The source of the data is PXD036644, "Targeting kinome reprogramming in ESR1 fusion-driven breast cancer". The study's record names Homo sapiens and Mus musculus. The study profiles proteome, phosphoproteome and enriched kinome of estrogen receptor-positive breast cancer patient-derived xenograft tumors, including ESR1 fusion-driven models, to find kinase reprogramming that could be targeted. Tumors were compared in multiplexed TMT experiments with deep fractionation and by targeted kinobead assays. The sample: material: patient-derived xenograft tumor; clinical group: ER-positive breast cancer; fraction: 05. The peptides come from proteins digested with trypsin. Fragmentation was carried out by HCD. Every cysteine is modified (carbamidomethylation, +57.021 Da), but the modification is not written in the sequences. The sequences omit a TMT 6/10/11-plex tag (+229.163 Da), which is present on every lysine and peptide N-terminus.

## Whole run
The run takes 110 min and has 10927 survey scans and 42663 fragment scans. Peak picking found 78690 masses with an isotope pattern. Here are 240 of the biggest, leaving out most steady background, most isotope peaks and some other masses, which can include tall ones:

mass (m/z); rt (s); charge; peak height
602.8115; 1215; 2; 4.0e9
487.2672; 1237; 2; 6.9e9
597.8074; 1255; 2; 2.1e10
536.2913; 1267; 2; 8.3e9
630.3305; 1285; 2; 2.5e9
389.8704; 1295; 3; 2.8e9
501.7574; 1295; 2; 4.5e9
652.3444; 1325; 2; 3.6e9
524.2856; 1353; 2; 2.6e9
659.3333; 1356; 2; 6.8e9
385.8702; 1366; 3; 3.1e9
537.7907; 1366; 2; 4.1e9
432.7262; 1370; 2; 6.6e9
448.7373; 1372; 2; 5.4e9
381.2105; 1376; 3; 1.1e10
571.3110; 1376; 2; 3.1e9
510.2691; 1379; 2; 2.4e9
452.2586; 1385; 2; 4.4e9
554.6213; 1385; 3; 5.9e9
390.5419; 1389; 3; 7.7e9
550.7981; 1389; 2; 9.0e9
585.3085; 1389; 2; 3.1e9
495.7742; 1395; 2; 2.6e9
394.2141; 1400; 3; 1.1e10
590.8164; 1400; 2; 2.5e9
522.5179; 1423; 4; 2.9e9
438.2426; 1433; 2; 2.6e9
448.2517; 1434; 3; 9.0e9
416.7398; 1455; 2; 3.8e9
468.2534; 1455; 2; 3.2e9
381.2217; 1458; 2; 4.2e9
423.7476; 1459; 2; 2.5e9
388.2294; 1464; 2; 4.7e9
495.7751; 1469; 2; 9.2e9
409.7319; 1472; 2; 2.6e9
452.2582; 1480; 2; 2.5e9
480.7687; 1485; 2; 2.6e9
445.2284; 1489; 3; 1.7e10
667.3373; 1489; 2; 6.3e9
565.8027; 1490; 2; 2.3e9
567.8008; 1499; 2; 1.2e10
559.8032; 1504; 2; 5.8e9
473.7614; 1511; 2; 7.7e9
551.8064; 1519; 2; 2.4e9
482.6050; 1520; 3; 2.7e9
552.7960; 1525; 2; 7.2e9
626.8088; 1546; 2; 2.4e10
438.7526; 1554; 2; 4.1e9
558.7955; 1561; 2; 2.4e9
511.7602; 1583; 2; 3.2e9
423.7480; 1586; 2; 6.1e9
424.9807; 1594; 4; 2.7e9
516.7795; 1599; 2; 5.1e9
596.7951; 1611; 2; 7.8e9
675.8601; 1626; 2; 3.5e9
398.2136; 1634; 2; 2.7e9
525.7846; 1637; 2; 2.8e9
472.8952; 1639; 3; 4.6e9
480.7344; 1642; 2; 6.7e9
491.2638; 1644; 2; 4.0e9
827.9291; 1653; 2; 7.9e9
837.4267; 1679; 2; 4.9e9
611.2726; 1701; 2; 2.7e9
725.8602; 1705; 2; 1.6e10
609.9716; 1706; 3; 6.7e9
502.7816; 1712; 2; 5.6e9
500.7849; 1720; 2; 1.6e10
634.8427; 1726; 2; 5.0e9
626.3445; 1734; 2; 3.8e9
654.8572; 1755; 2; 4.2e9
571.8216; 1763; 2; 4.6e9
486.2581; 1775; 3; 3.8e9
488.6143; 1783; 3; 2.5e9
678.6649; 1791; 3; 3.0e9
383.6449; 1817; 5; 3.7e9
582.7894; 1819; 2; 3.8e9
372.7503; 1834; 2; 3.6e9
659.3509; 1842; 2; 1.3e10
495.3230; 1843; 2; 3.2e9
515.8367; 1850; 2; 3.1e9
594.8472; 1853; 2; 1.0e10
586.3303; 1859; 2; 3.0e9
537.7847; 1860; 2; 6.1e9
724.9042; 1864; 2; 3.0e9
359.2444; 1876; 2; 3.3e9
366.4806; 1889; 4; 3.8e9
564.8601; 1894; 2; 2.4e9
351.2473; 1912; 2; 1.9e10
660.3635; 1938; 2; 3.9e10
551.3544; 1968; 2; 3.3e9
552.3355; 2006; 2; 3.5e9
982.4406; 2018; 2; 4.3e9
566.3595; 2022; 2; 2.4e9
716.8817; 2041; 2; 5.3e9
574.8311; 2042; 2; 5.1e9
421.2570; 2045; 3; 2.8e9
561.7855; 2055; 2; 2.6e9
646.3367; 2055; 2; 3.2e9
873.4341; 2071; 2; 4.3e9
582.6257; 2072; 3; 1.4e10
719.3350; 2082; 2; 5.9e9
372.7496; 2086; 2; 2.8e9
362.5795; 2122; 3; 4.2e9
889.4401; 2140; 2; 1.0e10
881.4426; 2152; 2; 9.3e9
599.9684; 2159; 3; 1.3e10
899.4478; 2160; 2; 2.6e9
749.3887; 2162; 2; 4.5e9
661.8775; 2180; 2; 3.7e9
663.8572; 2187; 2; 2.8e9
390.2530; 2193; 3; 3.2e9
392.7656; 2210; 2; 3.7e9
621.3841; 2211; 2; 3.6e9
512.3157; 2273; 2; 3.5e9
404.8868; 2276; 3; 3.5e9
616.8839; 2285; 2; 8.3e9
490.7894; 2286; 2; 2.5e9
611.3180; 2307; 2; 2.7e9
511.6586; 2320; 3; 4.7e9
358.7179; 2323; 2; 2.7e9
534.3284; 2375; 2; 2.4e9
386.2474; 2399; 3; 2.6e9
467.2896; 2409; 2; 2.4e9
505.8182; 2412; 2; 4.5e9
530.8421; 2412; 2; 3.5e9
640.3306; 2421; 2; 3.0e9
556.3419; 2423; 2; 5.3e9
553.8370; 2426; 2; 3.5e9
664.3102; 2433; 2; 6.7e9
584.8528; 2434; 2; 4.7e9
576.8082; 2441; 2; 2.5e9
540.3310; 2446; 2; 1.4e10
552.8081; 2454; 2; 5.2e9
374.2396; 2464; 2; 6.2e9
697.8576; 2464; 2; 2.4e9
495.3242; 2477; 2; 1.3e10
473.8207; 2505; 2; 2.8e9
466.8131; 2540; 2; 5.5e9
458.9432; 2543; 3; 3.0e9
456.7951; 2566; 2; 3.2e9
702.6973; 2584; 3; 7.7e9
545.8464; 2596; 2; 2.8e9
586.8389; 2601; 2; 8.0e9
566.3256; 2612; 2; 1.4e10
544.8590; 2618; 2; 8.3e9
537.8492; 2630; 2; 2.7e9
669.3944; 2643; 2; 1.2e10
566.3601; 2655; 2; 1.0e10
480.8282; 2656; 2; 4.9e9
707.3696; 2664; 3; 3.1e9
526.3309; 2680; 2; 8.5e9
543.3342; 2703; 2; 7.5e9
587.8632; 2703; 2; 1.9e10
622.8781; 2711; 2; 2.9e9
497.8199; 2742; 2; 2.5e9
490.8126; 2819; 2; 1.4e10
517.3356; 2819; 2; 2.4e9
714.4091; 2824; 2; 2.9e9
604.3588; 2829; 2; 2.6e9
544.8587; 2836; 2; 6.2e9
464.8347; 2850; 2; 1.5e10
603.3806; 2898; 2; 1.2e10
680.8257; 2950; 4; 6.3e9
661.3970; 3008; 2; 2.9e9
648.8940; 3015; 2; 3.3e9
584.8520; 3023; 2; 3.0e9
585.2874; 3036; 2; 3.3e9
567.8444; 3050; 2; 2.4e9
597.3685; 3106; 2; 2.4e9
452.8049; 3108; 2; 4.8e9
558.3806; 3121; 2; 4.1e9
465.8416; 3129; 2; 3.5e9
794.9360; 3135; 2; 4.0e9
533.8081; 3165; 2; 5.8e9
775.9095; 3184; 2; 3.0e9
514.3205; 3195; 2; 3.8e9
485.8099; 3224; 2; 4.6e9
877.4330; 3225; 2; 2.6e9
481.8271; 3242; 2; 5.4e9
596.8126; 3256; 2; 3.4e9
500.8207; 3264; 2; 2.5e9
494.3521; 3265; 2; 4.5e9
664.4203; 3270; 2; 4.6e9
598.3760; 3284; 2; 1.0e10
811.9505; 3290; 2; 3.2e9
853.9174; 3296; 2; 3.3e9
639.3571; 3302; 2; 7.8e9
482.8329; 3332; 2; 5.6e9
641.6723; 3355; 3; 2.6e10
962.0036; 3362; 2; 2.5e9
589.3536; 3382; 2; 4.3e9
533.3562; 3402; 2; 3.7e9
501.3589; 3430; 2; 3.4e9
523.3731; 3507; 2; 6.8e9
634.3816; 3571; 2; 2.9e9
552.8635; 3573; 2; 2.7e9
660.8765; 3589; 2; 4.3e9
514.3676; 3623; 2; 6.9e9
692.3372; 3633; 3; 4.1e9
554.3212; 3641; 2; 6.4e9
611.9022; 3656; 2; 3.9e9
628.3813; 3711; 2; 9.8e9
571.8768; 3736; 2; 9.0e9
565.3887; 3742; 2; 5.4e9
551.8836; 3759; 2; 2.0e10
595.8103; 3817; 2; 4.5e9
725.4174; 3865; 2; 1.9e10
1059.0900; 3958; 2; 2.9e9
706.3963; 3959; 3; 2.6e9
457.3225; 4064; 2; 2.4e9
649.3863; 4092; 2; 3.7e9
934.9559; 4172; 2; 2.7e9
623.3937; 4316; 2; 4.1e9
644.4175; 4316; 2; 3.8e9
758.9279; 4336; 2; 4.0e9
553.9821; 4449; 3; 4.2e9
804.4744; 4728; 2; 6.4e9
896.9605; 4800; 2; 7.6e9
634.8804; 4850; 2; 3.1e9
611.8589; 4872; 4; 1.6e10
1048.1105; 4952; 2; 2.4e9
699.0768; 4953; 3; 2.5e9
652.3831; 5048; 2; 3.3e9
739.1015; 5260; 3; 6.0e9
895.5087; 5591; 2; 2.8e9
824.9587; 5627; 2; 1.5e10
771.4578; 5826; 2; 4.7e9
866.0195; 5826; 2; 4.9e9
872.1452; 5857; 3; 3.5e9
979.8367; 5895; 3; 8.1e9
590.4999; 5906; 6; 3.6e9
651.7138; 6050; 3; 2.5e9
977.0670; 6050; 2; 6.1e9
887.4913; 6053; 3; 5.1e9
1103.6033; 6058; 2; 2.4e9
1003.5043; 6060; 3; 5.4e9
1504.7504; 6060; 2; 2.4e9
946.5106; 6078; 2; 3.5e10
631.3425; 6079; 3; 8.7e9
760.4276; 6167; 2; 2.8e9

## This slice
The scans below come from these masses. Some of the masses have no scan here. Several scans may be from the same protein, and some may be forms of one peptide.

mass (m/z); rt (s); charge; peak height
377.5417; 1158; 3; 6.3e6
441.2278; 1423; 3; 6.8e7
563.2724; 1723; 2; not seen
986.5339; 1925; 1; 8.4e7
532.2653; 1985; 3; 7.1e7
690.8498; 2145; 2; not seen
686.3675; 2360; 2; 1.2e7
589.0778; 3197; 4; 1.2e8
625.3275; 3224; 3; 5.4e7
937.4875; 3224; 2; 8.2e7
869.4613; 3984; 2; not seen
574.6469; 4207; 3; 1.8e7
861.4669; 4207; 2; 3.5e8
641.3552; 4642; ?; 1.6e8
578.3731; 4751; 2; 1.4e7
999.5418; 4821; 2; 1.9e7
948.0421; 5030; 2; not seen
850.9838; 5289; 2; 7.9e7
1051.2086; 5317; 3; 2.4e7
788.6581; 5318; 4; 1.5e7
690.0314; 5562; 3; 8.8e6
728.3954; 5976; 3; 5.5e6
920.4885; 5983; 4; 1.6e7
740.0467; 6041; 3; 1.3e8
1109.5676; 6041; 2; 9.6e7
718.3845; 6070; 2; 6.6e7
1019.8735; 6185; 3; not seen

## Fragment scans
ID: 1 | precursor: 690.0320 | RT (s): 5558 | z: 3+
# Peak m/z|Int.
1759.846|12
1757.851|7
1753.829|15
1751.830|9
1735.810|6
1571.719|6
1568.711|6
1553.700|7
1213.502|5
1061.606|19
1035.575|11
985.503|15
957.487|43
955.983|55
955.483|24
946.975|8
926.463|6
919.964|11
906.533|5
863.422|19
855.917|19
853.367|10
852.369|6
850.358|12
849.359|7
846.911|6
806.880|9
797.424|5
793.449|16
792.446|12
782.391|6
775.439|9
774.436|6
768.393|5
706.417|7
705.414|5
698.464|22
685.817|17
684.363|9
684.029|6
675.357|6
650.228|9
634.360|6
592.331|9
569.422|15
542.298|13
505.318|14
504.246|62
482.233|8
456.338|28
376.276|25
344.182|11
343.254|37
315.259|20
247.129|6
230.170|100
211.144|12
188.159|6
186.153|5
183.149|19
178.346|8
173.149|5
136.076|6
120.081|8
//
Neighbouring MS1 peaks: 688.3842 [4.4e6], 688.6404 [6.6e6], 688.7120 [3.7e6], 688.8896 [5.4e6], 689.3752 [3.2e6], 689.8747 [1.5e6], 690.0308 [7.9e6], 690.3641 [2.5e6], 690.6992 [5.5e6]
Marked peaks:
ion	m/z
Imm-F	120.081
Imm-Y	136.076
whole tag	230.170
a1	315.259
b1	343.254
y1	376.276
b2	456.338
y2	505.318
b3	569.422
y3	634.360
precursor-18(3+)	684.029
precursor-17(3+)	684.363
y9(2+)	685.817
b4	698.464
y4	797.424
y11(2+)	806.880
y12(2+)	863.422
y6	985.503
Best hit: LLLEFTDTSYEEK with a sodium ion in place of a proton (+21.982 Da); the site is not settled
Confidence: 90%

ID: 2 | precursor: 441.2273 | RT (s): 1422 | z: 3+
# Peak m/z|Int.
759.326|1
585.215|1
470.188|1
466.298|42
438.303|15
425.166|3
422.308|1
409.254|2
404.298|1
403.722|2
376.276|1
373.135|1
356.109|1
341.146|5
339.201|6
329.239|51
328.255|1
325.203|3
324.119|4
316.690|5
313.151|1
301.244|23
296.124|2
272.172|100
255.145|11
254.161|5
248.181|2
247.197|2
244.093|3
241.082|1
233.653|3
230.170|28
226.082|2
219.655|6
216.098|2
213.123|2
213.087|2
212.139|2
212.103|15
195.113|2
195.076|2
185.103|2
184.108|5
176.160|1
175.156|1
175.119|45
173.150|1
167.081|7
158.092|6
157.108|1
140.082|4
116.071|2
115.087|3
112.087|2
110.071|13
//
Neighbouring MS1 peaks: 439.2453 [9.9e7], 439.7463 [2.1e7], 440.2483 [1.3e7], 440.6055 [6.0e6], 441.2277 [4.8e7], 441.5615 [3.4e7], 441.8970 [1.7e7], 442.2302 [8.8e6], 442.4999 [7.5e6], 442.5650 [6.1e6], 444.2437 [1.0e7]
Marked peaks:
ion	m/z
Imm-H	110.071
Imm-R-17	112.087
y1-18	157.108
y1-17	158.092
y1	175.119
internal PN-28	184.108
internal PN	212.103
internal DP	213.087
internal NE-28	216.098
internal NE-18	226.082
whole tag	230.170
b2(2+)	233.653
internal NE	244.093
y2-18	254.161
y2-17	255.145
y2	272.172
a1	301.244
b1	329.239
b4(2+)	339.201
internal PNE	341.146
internal NEE	373.135
b5(2+)	403.722
a2	438.303
b2	466.298
internal PNEE	470.188
internal PNEED	585.215
y6	759.326
Best hit: VHPNEEDPR
Confidence: 99%

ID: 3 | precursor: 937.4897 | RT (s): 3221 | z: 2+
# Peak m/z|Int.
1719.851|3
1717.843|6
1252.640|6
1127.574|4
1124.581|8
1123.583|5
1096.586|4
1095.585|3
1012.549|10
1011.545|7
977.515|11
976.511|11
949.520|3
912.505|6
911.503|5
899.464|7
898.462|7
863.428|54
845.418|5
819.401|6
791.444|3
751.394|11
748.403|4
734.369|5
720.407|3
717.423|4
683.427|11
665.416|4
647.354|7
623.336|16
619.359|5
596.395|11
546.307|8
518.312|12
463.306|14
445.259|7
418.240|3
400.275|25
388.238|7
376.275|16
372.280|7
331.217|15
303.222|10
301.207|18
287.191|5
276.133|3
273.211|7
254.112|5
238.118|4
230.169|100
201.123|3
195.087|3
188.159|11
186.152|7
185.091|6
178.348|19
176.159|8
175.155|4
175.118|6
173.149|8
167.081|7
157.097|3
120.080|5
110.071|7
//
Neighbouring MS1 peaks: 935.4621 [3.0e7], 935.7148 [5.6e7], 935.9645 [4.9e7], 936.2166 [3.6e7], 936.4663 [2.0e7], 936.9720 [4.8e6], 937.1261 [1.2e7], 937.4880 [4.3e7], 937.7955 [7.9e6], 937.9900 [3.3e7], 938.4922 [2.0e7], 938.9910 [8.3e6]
Marked peaks:
ion	m/z
Imm-F	120.080
whole tag	230.169
a1	303.222
b1	331.217
y1	376.275
b2	388.238
b3	445.259
y2	463.306
a4	518.312
b4	546.307
a5	619.359
y3	623.336
b5	647.354
a6	720.407
y4-17	734.369
b6	748.403
y4	751.394
b7-18	845.418
b7	863.428
y5	898.462
y5 13C	899.464
b8	976.511
b8 13C	977.515
y6	1011.545
a9	1095.585
a9 13C	1096.586
b9	1123.583
Best hit: TGGTTTDLFQCSK
Confidence: 99%

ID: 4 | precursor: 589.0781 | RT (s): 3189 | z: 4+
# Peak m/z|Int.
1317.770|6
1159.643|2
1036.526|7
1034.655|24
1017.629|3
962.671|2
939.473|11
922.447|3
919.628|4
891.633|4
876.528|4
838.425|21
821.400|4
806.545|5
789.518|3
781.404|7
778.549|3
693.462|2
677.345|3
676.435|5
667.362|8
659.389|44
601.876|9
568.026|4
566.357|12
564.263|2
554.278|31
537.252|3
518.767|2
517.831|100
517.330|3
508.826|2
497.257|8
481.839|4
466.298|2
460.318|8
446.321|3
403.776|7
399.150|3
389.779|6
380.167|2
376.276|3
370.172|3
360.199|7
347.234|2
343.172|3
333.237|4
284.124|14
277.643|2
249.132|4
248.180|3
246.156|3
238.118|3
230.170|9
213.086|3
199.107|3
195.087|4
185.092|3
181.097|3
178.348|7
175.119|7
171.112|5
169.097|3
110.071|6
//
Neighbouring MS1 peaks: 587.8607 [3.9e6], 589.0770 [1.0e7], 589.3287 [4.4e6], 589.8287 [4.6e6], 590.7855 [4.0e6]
Marked peaks:
ion	m/z
Imm-H	110.071
internal PA	169.097
internal LG	171.112
y1	175.119
internal PT-18	181.097
internal DP-28	185.092
internal GH	195.087
internal PT	199.107
internal DP	213.086
whole tag	230.170
y2	246.156
y4(2+)	249.132
y5(2+)	277.643
internal DPA	284.124
y3-17	343.172
b4(2+)	347.234
y3	360.199
internal PTGN	370.172
internal GHNA	380.167
internal DPAD	399.150
b5(2+)	403.776
b6(2+)	460.318
b2-17	466.298
y4	497.257
b7-18(2+)	508.826
b7(2+)	517.831
y10(2+)	518.767
y5-17	537.252
y5	554.278
b8(2+)	566.357
b9(2+)	601.876
b10(2+)	659.389
y6	667.362
b4-17	676.435
b4	693.462
a5	778.549
y7	781.404
b5-17	789.518
b5	806.545
y8-17	821.400
y8	838.425
a6	891.633
b6	919.628
y9-17	922.447
y9	939.473
b7-17	1017.629
b7	1034.655
y10	1036.526
b10	1317.770
Best hit: PRPIILDPADPTGNLGHNAR
Confidence: 99%

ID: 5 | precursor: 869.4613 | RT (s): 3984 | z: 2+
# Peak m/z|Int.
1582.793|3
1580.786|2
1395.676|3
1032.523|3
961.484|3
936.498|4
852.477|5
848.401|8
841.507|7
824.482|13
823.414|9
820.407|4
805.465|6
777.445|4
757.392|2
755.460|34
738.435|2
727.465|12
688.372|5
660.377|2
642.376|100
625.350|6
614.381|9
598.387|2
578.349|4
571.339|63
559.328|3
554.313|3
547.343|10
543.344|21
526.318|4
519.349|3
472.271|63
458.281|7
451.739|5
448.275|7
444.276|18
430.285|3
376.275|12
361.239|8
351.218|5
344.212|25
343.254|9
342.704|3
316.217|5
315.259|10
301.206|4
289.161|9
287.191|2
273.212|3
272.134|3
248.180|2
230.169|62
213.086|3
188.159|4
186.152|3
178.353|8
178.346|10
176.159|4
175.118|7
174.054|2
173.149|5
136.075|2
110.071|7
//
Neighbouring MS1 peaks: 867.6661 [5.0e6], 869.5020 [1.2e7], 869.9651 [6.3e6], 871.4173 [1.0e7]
Marked peaks:
ion	m/z
whole tag	230.169
a1	315.259
b1	343.254
y1	376.275
b2	430.285
b3	559.328
y2	578.349
a4	660.377
b4	688.372
y4	777.445
a5	820.407
b5	848.401
b6	961.484
b7	1032.523
y9	1395.676
Best hit: ISEECIAQW[Oxidation]K
Confidence: 40%

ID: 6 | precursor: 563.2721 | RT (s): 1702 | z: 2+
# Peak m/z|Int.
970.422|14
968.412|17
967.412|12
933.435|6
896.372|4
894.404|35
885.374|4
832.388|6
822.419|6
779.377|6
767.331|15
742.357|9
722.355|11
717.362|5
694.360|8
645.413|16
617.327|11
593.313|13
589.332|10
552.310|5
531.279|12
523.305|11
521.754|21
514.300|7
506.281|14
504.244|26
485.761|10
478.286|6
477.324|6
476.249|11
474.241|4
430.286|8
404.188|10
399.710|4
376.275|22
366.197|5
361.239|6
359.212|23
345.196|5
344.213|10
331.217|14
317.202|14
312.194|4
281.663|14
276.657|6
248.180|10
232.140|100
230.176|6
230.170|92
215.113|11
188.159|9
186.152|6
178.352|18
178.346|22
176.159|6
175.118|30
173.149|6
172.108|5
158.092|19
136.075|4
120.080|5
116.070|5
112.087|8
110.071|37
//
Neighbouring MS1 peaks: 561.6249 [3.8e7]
Marked peaks:
ion	m/z
Imm-R-17	112.087
Imm-F	120.080
y1-17	158.092
y1	175.118
y2-17	215.113
whole tag	230.170
y2	232.140
a1	331.217
b1	359.212
y4	404.188
a2	478.286
b2	506.281
b3	593.313
a4	694.360
b4	722.355
y7	767.331
b5	779.377
b6	894.404
Best hit: EFSEGDGR
Confidence: 99%

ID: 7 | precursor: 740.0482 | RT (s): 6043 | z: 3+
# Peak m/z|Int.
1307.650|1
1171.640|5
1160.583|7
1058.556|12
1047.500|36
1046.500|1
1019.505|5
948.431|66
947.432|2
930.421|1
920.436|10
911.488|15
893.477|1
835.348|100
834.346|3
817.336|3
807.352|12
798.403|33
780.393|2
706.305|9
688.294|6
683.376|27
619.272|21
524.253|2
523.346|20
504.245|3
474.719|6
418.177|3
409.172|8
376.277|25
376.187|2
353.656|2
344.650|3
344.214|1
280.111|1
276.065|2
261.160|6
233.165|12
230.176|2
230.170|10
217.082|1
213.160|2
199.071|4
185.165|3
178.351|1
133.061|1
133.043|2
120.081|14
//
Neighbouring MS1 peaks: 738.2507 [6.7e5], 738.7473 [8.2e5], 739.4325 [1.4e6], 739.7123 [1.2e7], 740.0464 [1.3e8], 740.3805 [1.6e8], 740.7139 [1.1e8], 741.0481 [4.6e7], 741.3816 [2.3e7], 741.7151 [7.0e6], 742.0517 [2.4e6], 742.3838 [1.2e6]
Marked peaks:
ion	m/z
Imm-F	120.081
Imm-C(cam)	133.043
internal LV-28	185.165
internal SE-18	199.071
internal LV	213.160
internal SE	217.082
whole tag	230.170
internal IF-28	233.165
internal IF	261.160
internal CD	276.065
b2	344.214
internal FLD	376.187
y1	376.277
b3	504.245
y2	523.346
b4	619.272
y3	683.376
b5-18	688.294
b5	706.305
y4-18	780.393
y4	798.403
a6	807.352
b6-18	817.336
b6	835.348
y5-18	893.477
y5	911.488
a7	920.436
b7-18	930.421
b7	948.431
a8	1019.505
b8	1047.500
y6	1058.556
b9	1160.583
y7	1171.640
b10	1307.650
Best hit: GGCDSELVIFLDCFK
Confidence: 99%

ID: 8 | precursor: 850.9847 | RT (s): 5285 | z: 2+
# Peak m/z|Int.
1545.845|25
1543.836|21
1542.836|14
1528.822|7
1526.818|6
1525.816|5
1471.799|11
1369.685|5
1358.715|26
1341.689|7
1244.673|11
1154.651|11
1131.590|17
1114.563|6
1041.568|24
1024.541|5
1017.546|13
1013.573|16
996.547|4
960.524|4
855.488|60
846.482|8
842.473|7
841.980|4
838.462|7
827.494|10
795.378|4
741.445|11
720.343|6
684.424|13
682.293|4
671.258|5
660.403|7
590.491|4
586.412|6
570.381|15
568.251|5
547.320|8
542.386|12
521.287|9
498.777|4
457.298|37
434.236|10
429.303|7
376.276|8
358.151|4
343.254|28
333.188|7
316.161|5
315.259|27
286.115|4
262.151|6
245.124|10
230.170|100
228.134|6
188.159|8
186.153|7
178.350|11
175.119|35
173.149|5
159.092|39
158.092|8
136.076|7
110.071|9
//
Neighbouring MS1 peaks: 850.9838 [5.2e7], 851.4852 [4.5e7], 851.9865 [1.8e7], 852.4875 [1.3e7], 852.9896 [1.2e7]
Marked peaks:
ion	m/z
y1-17	158.092
Imm-W	159.092
y1	175.119
internal NL	228.134
whole tag	230.170
y2-17	245.124
y2	262.151
internal NGN	286.115
a1	315.259
y3-17	316.161
y3	333.188
b1	343.254
internal GNW	358.151
a2	429.303
y4	434.236
b2	457.298
a3	542.386
y5	547.320
b3	570.381
y6	660.403
b4	684.424
b5	741.445
a6	827.494
b6-17	838.462
precursor-18(2+)	841.980
precursor-17(2+)	842.473
y7	846.482
b6	855.488
y8	960.524
a7	1013.573
y9	1017.546
b7-17	1024.541
b7	1041.568
y10-17	1114.563
y10	1131.590
b8	1154.651
y11	1244.673
y12-17	1341.689
y12	1358.715
Best hit: LNLNGNWLLTASR
Confidence: 99%

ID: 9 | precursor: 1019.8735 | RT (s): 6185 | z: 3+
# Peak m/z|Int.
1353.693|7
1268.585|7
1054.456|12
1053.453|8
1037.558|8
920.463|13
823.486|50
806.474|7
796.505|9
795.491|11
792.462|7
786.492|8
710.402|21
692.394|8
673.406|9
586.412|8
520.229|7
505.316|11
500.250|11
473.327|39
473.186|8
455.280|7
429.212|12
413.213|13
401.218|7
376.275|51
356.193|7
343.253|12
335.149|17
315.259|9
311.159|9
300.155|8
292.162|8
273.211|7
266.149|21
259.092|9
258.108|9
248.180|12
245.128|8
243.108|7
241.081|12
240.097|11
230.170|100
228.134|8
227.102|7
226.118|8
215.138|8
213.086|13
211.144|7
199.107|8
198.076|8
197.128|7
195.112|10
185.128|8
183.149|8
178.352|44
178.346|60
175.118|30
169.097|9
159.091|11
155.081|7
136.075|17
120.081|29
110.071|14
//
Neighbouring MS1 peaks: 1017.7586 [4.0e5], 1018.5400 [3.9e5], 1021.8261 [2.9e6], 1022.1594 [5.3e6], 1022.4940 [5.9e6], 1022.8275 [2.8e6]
Marked peaks:
ion	m/z
Imm-F	120.081
Imm-Y	136.075
Imm-W	159.091
y1	175.118
whole tag	230.170
internal PAP	266.149
y2	335.149
internal PPAY	429.212
b3	455.280
internal PPAYA	500.250
y4	520.229
b6-18	692.394
b6	710.402
a7	795.491
b7	823.486
y8	1053.453
Best hit: GPAPASLPPAYALELLTIFAWEQGCR
Confidence: 90%

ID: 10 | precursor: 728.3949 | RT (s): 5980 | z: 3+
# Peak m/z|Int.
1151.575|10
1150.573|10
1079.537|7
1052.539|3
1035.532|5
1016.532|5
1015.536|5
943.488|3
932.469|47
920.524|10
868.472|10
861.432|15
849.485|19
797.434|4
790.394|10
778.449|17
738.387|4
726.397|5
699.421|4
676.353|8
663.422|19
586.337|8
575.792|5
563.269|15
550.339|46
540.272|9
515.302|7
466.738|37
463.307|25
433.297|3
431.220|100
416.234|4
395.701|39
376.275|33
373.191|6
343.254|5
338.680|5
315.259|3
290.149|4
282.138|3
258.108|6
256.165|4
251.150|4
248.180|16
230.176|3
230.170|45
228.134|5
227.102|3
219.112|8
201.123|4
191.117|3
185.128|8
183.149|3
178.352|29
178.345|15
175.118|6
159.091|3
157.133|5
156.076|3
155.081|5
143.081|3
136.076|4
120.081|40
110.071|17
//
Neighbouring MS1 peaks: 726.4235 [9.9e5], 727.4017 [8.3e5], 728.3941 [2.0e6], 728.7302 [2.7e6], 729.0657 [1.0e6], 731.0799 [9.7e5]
Marked peaks:
ion	m/z
Imm-F	120.081
whole tag	230.170
internal ALA	256.165
internal AAD	258.108
internal AAF	290.149
y1	376.275
b2	416.234
y2	463.307
y3	550.339
b3	563.269
y4	663.422
b4	676.353
b5-64	726.397
y5	778.449
b5	790.394
b6-64	797.434
y6	849.485
b6	861.432
b7-64	868.472
y7	920.524
b7	932.469
b8-64	1015.536
b8-64 13C	1016.532
b8	1079.537
b9	1150.573
b9 13C	1151.575
Best hit: DAM[Oxidation]LNAAFALAADISSK
Confidence: 99%

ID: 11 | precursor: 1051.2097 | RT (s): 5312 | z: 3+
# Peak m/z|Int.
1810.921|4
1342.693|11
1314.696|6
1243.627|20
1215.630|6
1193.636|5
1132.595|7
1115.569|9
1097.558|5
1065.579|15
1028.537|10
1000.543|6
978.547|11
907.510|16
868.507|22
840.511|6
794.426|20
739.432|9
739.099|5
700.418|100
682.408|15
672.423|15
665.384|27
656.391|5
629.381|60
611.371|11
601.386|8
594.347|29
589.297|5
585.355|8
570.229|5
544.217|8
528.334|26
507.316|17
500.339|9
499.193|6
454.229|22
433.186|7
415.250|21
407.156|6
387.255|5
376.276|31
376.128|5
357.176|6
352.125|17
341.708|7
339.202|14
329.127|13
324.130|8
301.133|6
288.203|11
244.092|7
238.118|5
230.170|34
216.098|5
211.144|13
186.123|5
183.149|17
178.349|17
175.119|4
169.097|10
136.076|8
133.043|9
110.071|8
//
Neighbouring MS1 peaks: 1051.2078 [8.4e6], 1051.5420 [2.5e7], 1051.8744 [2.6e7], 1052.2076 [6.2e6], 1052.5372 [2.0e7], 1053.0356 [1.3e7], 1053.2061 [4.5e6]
Marked peaks:
ion	m/z
Imm-C(cam)	133.043
Imm-Y	136.076
internal AP	169.097
internal PL-28	183.149
internal PL	211.144
internal SQ	216.098
whole tag	230.170
internal QD	244.092
internal PAC	329.127
internal PLQ	339.202
internal LQD	357.176
internal CSQ	376.128
y1	376.276
a2	387.255
internal QDY	407.156
b2	415.250
internal PLQD	454.229
a3	500.339
y2	507.316
b3	528.334
internal PACSQ	544.217
y3	594.347
a4	601.386
b4-18	611.371
b4	629.381
y4	665.384
a5	672.423
b5-18	682.408
b5	700.418
y5	794.426
a7	840.511
b7	868.507
y6	907.510
y7	978.547
a8	1000.543
b8	1028.537
y8	1065.579
b9-18	1097.558
b9	1115.569
y9	1193.636
a10	1215.630
b10	1243.627
a11	1314.696
b11	1342.693
Best hit: GQLTAPACSQVPLQDYQSALEASMK
Confidence: 99%

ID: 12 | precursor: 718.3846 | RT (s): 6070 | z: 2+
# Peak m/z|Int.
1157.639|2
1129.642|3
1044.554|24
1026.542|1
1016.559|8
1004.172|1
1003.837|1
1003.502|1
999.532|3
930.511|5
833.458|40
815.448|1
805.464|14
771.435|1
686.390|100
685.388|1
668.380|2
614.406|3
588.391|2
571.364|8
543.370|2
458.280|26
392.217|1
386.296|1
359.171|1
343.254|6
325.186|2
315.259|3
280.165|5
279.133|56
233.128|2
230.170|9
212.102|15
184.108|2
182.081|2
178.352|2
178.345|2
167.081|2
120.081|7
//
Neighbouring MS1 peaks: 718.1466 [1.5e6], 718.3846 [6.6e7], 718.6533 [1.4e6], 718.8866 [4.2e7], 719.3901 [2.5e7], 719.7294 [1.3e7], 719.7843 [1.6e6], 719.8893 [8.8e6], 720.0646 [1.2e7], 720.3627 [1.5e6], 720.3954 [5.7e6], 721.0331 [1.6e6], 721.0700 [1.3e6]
Marked peaks:
ion	m/z
Imm-F	120.081
y1	182.081
internal PN-28	184.108
internal PN	212.102
whole tag	230.170
y2	279.133
a1	315.259
internal PNL	325.186
b1	343.254
internal FPN	359.171
y3	392.217
b2	458.280
a3	543.370
b3	571.364
b4-18	668.380
b4	686.390
a5	805.464
b5-18	815.448
b5	833.458
b6	930.511
a7	1016.559
b7-18	1026.542
b7	1044.554
a8	1129.642
b8	1157.639
Best hit: LDLDFPNLPY
Confidence: 99%

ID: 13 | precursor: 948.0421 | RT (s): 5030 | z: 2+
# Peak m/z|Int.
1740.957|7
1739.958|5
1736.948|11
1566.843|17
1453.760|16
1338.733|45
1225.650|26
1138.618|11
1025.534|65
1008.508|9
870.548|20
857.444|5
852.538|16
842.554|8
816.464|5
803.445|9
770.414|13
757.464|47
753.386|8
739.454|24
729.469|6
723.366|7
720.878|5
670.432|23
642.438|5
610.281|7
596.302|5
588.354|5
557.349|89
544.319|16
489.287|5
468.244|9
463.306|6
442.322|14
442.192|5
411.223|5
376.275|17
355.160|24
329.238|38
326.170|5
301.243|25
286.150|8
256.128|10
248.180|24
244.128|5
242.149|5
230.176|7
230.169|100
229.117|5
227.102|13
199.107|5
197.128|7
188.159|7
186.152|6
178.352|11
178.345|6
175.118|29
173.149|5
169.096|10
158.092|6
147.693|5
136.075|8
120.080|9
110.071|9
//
Marked peaks:
ion	m/z
y1-17	158.092
internal PA	169.096
y1	175.118
internal PE-28	199.107
internal PE	227.102
internal LD	229.117
whole tag	230.169
internal QI	242.149
internal PAS	256.128
y2-17	286.150
a1	301.243
b1	329.238
internal PEQ	355.160
internal SPEQ	442.192
b2	442.322
internal PEQI	468.244
y4	544.319
b3	557.349
internal PEQIQ	596.302
internal PASPEQ	610.281
a4	642.438
b4	670.432
a5	729.469
b5-18	739.454
y6-17	753.386
b5	757.464
y6	770.414
a6	842.554
b6-18	852.538
y7	857.444
b6	870.548
y9-17	1008.508
y9	1025.534
y10	1138.618
y11	1225.650
y12	1338.733
y13	1453.760
y14	1566.843
Best hit: VLDISIPASPEQIQR
Confidence: 99%

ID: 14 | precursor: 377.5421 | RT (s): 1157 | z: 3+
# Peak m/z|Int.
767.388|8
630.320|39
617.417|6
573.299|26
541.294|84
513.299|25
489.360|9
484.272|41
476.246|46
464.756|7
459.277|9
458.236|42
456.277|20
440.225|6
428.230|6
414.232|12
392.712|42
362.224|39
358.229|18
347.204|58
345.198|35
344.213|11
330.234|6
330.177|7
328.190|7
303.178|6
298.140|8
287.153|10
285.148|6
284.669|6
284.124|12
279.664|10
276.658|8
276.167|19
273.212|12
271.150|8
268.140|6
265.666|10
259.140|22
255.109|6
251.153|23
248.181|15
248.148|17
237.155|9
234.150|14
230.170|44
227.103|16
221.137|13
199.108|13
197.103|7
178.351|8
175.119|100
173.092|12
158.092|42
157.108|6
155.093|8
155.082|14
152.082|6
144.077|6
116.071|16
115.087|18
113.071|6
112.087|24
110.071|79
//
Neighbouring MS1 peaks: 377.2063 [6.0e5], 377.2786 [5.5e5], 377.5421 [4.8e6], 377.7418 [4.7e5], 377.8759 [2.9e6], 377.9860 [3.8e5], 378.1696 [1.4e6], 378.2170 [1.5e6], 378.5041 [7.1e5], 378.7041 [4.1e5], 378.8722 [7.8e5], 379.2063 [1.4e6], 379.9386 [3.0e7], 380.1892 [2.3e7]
Marked peaks:
ion	m/z
Imm-R-17	112.087
internal GP	155.082
y1-18	157.108
y1-17	158.092
internal AT	173.092
y1	175.119
internal PE-28	199.108
internal PE	227.103
whole tag	230.170
b2(2+)	251.153
y2-17	259.140
b3-17(2+)	271.150
y2	276.167
b3(2+)	279.664
internal GPE	284.124
y5(2+)	287.153
internal PEA	298.140
b4(2+)	328.190
y3-17	330.177
b1	345.198
y3	347.204
b5(2+)	392.712
b6(2+)	428.230
internal RGPE	440.225
y4-18	458.236
y4	476.246
b2-17	484.272
b3-17	541.294
y5	573.299
y6	630.320
b5-17	767.388
Best hit: DRGPEATR
Confidence: 99%

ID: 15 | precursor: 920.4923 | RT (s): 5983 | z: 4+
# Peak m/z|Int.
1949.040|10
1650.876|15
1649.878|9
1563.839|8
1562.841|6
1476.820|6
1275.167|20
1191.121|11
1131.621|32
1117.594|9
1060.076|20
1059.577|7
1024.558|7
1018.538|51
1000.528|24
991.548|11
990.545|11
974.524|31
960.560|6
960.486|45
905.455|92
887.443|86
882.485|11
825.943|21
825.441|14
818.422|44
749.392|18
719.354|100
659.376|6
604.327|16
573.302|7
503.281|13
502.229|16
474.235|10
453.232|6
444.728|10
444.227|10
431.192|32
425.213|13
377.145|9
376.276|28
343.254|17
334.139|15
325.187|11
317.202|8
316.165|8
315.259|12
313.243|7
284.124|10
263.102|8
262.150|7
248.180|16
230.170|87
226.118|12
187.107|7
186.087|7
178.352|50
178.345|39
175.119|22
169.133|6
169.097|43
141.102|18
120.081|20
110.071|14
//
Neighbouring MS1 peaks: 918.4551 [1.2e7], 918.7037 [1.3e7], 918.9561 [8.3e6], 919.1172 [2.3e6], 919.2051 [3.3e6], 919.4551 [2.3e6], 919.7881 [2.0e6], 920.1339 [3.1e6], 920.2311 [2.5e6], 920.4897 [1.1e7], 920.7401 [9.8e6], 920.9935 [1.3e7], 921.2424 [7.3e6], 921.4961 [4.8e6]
Marked peaks:
ion	m/z
Imm-F	120.081
internal PA-28	141.102
internal PA	169.097
y1	175.119
internal GQ	186.087
internal VS	187.107
internal PQ	226.118
whole tag	230.170
y2	262.150
internal FD	263.102
internal PAF	316.165
b1	317.202
internal PQV	325.187
internal AFD	334.139
y3	425.213
internal PAFD	431.192
internal WTDV	502.229
b2	503.281
b3	604.327
y9(2+)	659.376
b4	719.354
y6	749.392
b5	818.422
y13(2+)	825.441
y13(2+) 13C	825.943
b6-18	887.443
b6	905.455
y8	960.486
y16(2+)	974.524
a7	990.545
a7 13C	991.548
b7-18	1000.528
b7	1018.538
y18(2+)	1059.577
b8	1131.621
y12	1562.841
y12 13C	1563.839
y13	1649.878
y13 13C	1650.876
Best hit: SWTDVSLLPAFDAVGQLSSGTKPNPQVYSR
Confidence: 99%

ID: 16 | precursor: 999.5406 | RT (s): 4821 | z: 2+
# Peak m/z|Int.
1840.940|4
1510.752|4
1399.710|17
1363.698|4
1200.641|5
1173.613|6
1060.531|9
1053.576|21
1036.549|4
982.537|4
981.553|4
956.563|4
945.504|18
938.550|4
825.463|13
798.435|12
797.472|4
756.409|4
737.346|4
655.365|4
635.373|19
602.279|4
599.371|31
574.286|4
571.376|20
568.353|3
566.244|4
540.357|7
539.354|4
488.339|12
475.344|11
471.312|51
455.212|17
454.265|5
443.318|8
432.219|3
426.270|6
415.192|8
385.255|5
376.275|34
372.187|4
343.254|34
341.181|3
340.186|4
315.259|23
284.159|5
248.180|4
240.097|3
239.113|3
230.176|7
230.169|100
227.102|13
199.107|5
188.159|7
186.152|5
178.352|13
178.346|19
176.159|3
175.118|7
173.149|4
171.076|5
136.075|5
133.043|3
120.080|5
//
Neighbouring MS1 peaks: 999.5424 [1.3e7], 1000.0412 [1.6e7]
Marked peaks:
ion	m/z
Imm-F	120.080
Imm-C(cam)	133.043
Imm-Y	136.075
internal PE-28	199.107
internal PE	227.102
whole tag	230.169
a1	315.259
internal PEL	340.186
b1	343.254
y1	376.275
a2	443.318
internal PELD	455.212
b2	471.312
y2	475.344
a3	571.376
b3	599.371
internal PELDF	602.279
y3	635.373
a5	797.472
y4	798.435
b5	825.463
b6	938.550
y5	945.504
b7-17	1036.549
b7	1053.576
y6	1060.531
y7	1173.613
b8	1200.641
b9	1363.698
y9	1399.710
y10-17	1510.752
Best hit: IQQPELDFYCVK
Confidence: 99%

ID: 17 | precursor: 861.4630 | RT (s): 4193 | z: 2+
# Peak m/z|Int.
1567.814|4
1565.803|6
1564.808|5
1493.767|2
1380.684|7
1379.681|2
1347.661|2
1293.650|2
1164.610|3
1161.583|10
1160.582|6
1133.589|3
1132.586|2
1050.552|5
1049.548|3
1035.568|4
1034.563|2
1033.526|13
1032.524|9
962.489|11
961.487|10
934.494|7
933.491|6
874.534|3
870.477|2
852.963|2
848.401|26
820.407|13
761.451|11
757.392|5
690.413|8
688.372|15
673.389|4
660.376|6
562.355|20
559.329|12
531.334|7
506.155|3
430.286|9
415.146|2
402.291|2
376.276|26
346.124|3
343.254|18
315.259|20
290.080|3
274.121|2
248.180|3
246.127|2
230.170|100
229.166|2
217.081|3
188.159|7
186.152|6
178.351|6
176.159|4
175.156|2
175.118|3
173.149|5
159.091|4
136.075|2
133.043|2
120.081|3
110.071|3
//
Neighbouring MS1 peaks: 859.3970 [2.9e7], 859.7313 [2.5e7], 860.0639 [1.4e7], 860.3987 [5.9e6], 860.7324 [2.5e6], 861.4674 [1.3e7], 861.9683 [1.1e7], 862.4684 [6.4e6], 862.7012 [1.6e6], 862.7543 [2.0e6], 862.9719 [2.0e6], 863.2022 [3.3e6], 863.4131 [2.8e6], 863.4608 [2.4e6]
Marked peaks:
ion	m/z
Imm-C(cam)	133.043
Imm-W	159.091
internal SE	217.081
whole tag	230.170
internal CI-28	246.127
internal CI	274.121
internal EC	290.080
a1	315.259
b1	343.254
internal SEE	346.124
y1	376.276
a2	402.291
b2	430.286
internal SEEC	506.155
a3	531.334
b3	559.329
y2	562.355
a4	660.376
y3-17	673.389
b4	688.372
y3	690.413
y4	761.451
a5	820.407
b5	848.401
precursor-17(2+)	852.963
y5	874.534
a6	933.491
b6	961.487
b6 13C	962.489
b7	1032.524
y6	1034.563
a8	1132.586
b8	1160.582
y9	1379.681
Best hit: ISEECIAQWK
Confidence: 99%

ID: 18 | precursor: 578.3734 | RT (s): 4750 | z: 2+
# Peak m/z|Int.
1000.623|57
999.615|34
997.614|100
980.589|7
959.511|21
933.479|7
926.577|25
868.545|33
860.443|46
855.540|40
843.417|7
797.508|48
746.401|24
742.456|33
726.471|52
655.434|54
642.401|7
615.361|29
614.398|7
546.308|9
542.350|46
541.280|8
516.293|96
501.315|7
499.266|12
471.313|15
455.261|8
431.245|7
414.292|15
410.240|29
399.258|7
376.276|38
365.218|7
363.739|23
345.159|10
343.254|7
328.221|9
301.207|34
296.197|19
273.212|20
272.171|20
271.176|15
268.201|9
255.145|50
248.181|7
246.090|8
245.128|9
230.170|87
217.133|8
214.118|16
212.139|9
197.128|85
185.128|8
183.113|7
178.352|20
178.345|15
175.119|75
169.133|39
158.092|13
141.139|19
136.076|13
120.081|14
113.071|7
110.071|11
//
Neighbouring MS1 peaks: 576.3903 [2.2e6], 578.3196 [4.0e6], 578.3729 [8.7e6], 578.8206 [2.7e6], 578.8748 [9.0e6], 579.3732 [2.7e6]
Marked peaks:
ion	m/z
y1-17	158.092
y1	175.119
internal AAA	214.118
whole tag	230.170
y2-17	271.176
a1	273.212
b1	301.207
b2	414.292
b3	471.313
y5	501.315
b4	542.350
y6	614.398
b5	655.434
b6	726.471
y8	742.456
b7	797.508
y9	855.540
b8	868.545
Best hit: ALGALAAALR
Confidence: 99%

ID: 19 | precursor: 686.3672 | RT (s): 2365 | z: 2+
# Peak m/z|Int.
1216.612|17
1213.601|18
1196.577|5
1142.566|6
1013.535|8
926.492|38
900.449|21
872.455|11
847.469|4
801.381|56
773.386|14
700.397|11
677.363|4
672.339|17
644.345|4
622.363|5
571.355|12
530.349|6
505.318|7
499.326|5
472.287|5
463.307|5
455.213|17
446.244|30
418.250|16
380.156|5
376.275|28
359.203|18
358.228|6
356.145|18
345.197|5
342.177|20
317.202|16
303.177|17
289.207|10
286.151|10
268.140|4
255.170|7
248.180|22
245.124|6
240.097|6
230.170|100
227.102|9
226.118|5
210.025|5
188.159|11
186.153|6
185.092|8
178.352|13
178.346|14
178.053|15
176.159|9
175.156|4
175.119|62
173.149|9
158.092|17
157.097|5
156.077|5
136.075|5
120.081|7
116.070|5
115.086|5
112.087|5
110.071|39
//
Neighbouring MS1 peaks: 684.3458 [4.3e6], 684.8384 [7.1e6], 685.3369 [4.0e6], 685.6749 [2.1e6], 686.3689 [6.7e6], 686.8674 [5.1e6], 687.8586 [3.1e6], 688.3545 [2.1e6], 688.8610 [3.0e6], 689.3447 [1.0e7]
Marked peaks:
ion	m/z
Imm-R-17	112.087
internal PS-28	157.097
y1-17	158.092
y1	175.119
internal PS	185.092
internal EP	227.102
whole tag	230.170
y2-17	245.124
a1	289.207
b1	317.202
y3-17	342.177
internal EPE	356.145
y3	359.203
a2	418.250
b2	446.244
internal PEEV	455.213
y4	472.287
y5	571.355
a4	644.345
b4	672.339
precursor-18(2+)	677.363
y6	700.397
a5	773.386
b5	801.381
a6	872.455
b6	900.449
y8	926.492
b7	1013.535
Best hit: SEPEEVIPSR
Confidence: 99%

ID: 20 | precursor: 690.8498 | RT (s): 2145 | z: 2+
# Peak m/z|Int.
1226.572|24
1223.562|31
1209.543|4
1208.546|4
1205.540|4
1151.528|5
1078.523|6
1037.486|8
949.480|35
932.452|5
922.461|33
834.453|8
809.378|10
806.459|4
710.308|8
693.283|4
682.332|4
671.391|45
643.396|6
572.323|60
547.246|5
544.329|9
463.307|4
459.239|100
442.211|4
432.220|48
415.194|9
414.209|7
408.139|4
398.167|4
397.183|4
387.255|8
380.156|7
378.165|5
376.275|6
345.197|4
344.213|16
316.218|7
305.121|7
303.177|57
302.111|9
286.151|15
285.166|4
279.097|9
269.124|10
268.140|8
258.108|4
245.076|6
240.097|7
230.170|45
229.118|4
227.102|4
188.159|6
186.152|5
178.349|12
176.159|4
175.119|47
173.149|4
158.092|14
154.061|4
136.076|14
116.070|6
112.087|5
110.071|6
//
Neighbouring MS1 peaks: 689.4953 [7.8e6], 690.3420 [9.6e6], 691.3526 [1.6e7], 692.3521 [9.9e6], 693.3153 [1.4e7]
Marked peaks:
ion	m/z
Imm-R-17	112.087
Imm-Y	136.076
y1-17	158.092
y1	175.119
internal DI	229.118
whole tag	230.170
internal EQ-18	240.097
internal DE	245.076
internal EQ	258.108
internal YD	279.097
y2-18	285.166
y2-17	286.151
y2	303.177
a1	316.218
b1	344.213
internal VYD	378.165
internal YDE	408.139
y3-18	414.209
y3-17	415.194
y3	432.220
b2-17	442.211
b2	459.239
a3	544.329
y4	547.246
b3	572.323
a4	643.396
b4	671.391
precursor-17(2+)	682.332
y5-17	693.283
y5	710.308
a5	806.459
y6	809.378
b5	834.453
y7	922.461
b6-17	932.452
b6	949.480
y8	1037.486
b7	1078.523
Best hit: NDIVYDEQR
Confidence: 99%

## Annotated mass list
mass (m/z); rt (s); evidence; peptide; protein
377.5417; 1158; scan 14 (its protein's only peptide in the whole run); DRGPEATR; SLC15A4 (rests on one peptide)
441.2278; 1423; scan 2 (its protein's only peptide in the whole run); VHPNEEDPR; UBR2 (rests on one peptide)
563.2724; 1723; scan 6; EFSEGDGR; WDR33
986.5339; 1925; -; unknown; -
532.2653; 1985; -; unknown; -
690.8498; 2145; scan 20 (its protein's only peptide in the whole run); NDIVYDEQR; Csn3 (rests on one peptide)
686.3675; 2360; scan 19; SEPEEVIPSR; YARS1
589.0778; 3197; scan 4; PRPIILDPADPTGNLGHNAR; OAS3
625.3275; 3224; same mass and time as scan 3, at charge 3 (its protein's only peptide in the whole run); TGGTTTDLFQCSK; TCEA3 (rests on one peptide)
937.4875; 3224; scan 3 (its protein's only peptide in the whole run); TGGTTTDLFQCSK; TCEA3 (rests on one peptide)
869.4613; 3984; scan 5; ISEECIAQW[Oxidation]K (only a guess); YARS1, if the peptide is right
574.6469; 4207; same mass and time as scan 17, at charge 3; ISEECIAQWK; YARS1
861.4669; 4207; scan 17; ISEECIAQWK; YARS1
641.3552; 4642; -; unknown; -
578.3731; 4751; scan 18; ALGALAAALR; OAS3
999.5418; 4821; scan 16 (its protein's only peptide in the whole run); IQQPELDFYCVK; Mindy1 (rests on one peptide)
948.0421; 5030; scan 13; VLDISIPASPEQIQR; Lamb2
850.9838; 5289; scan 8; LNLNGNWLLTASR; WDR33
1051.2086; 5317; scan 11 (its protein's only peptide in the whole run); GQLTAPACSQVPLQDYQSALEASMK; MECR (rests on one peptide)
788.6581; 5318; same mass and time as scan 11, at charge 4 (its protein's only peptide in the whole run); GQLTAPACSQVPLQDYQSALEASMK; MECR (rests on one peptide)
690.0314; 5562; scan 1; LLLEFTDTSYEEK with a sodium ion in place of a proton (+21.982 Da); the site is not settled; GSTM3
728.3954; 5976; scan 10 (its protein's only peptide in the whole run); DAM[Oxidation]LNAAFALAADISSK; Ech1 (rests on one peptide)
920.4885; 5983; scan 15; SWTDVSLLPAFDAVGQLSSGTKPNPQVYSR; OAS3
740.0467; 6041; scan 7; GGCDSELVIFLDCFK; OAS3
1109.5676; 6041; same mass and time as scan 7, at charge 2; GGCDSELVIFLDCFK; OAS3
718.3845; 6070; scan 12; LDLDFPNLPY; GSTM3 (or a close relative)
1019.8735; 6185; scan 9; GPAPASLPPAYALELLTIFAWEQGCR; OAS3

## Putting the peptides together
- Scans 1 and 12: 2 peptides of Glutathione S-transferase Mu 3 (GSTM3, P21266). These scans cover residues 23-35 and 57-66 of its 225 residues. 1 of the peptides could also come from a close relative.
- Scans 4, 7, 9, 15 and 18: 5 peptides of 2'-5'-oligoadenylate synthase 3 (OAS3, Q9Y6K5). These scans cover residues 32-41, 71-85, 539-568, 620-645 and 1034-1053 of its 1087 residues.
- Scans 6 and 8: 2 peptides of pre-mRNA 3' end processing protein WDR33 (WDR33, Q9C0J8). These scans cover residues 296-308 and 1060-1067 of its 1336 residues.
- Scans 17 and 19: 2 peptides of Tyrosine--tRNA ligase, cytoplasmic (YARS1, P54577). These scans cover residues 358-367 and 497-506 of its 528 residues. Scan 5 may belong here too.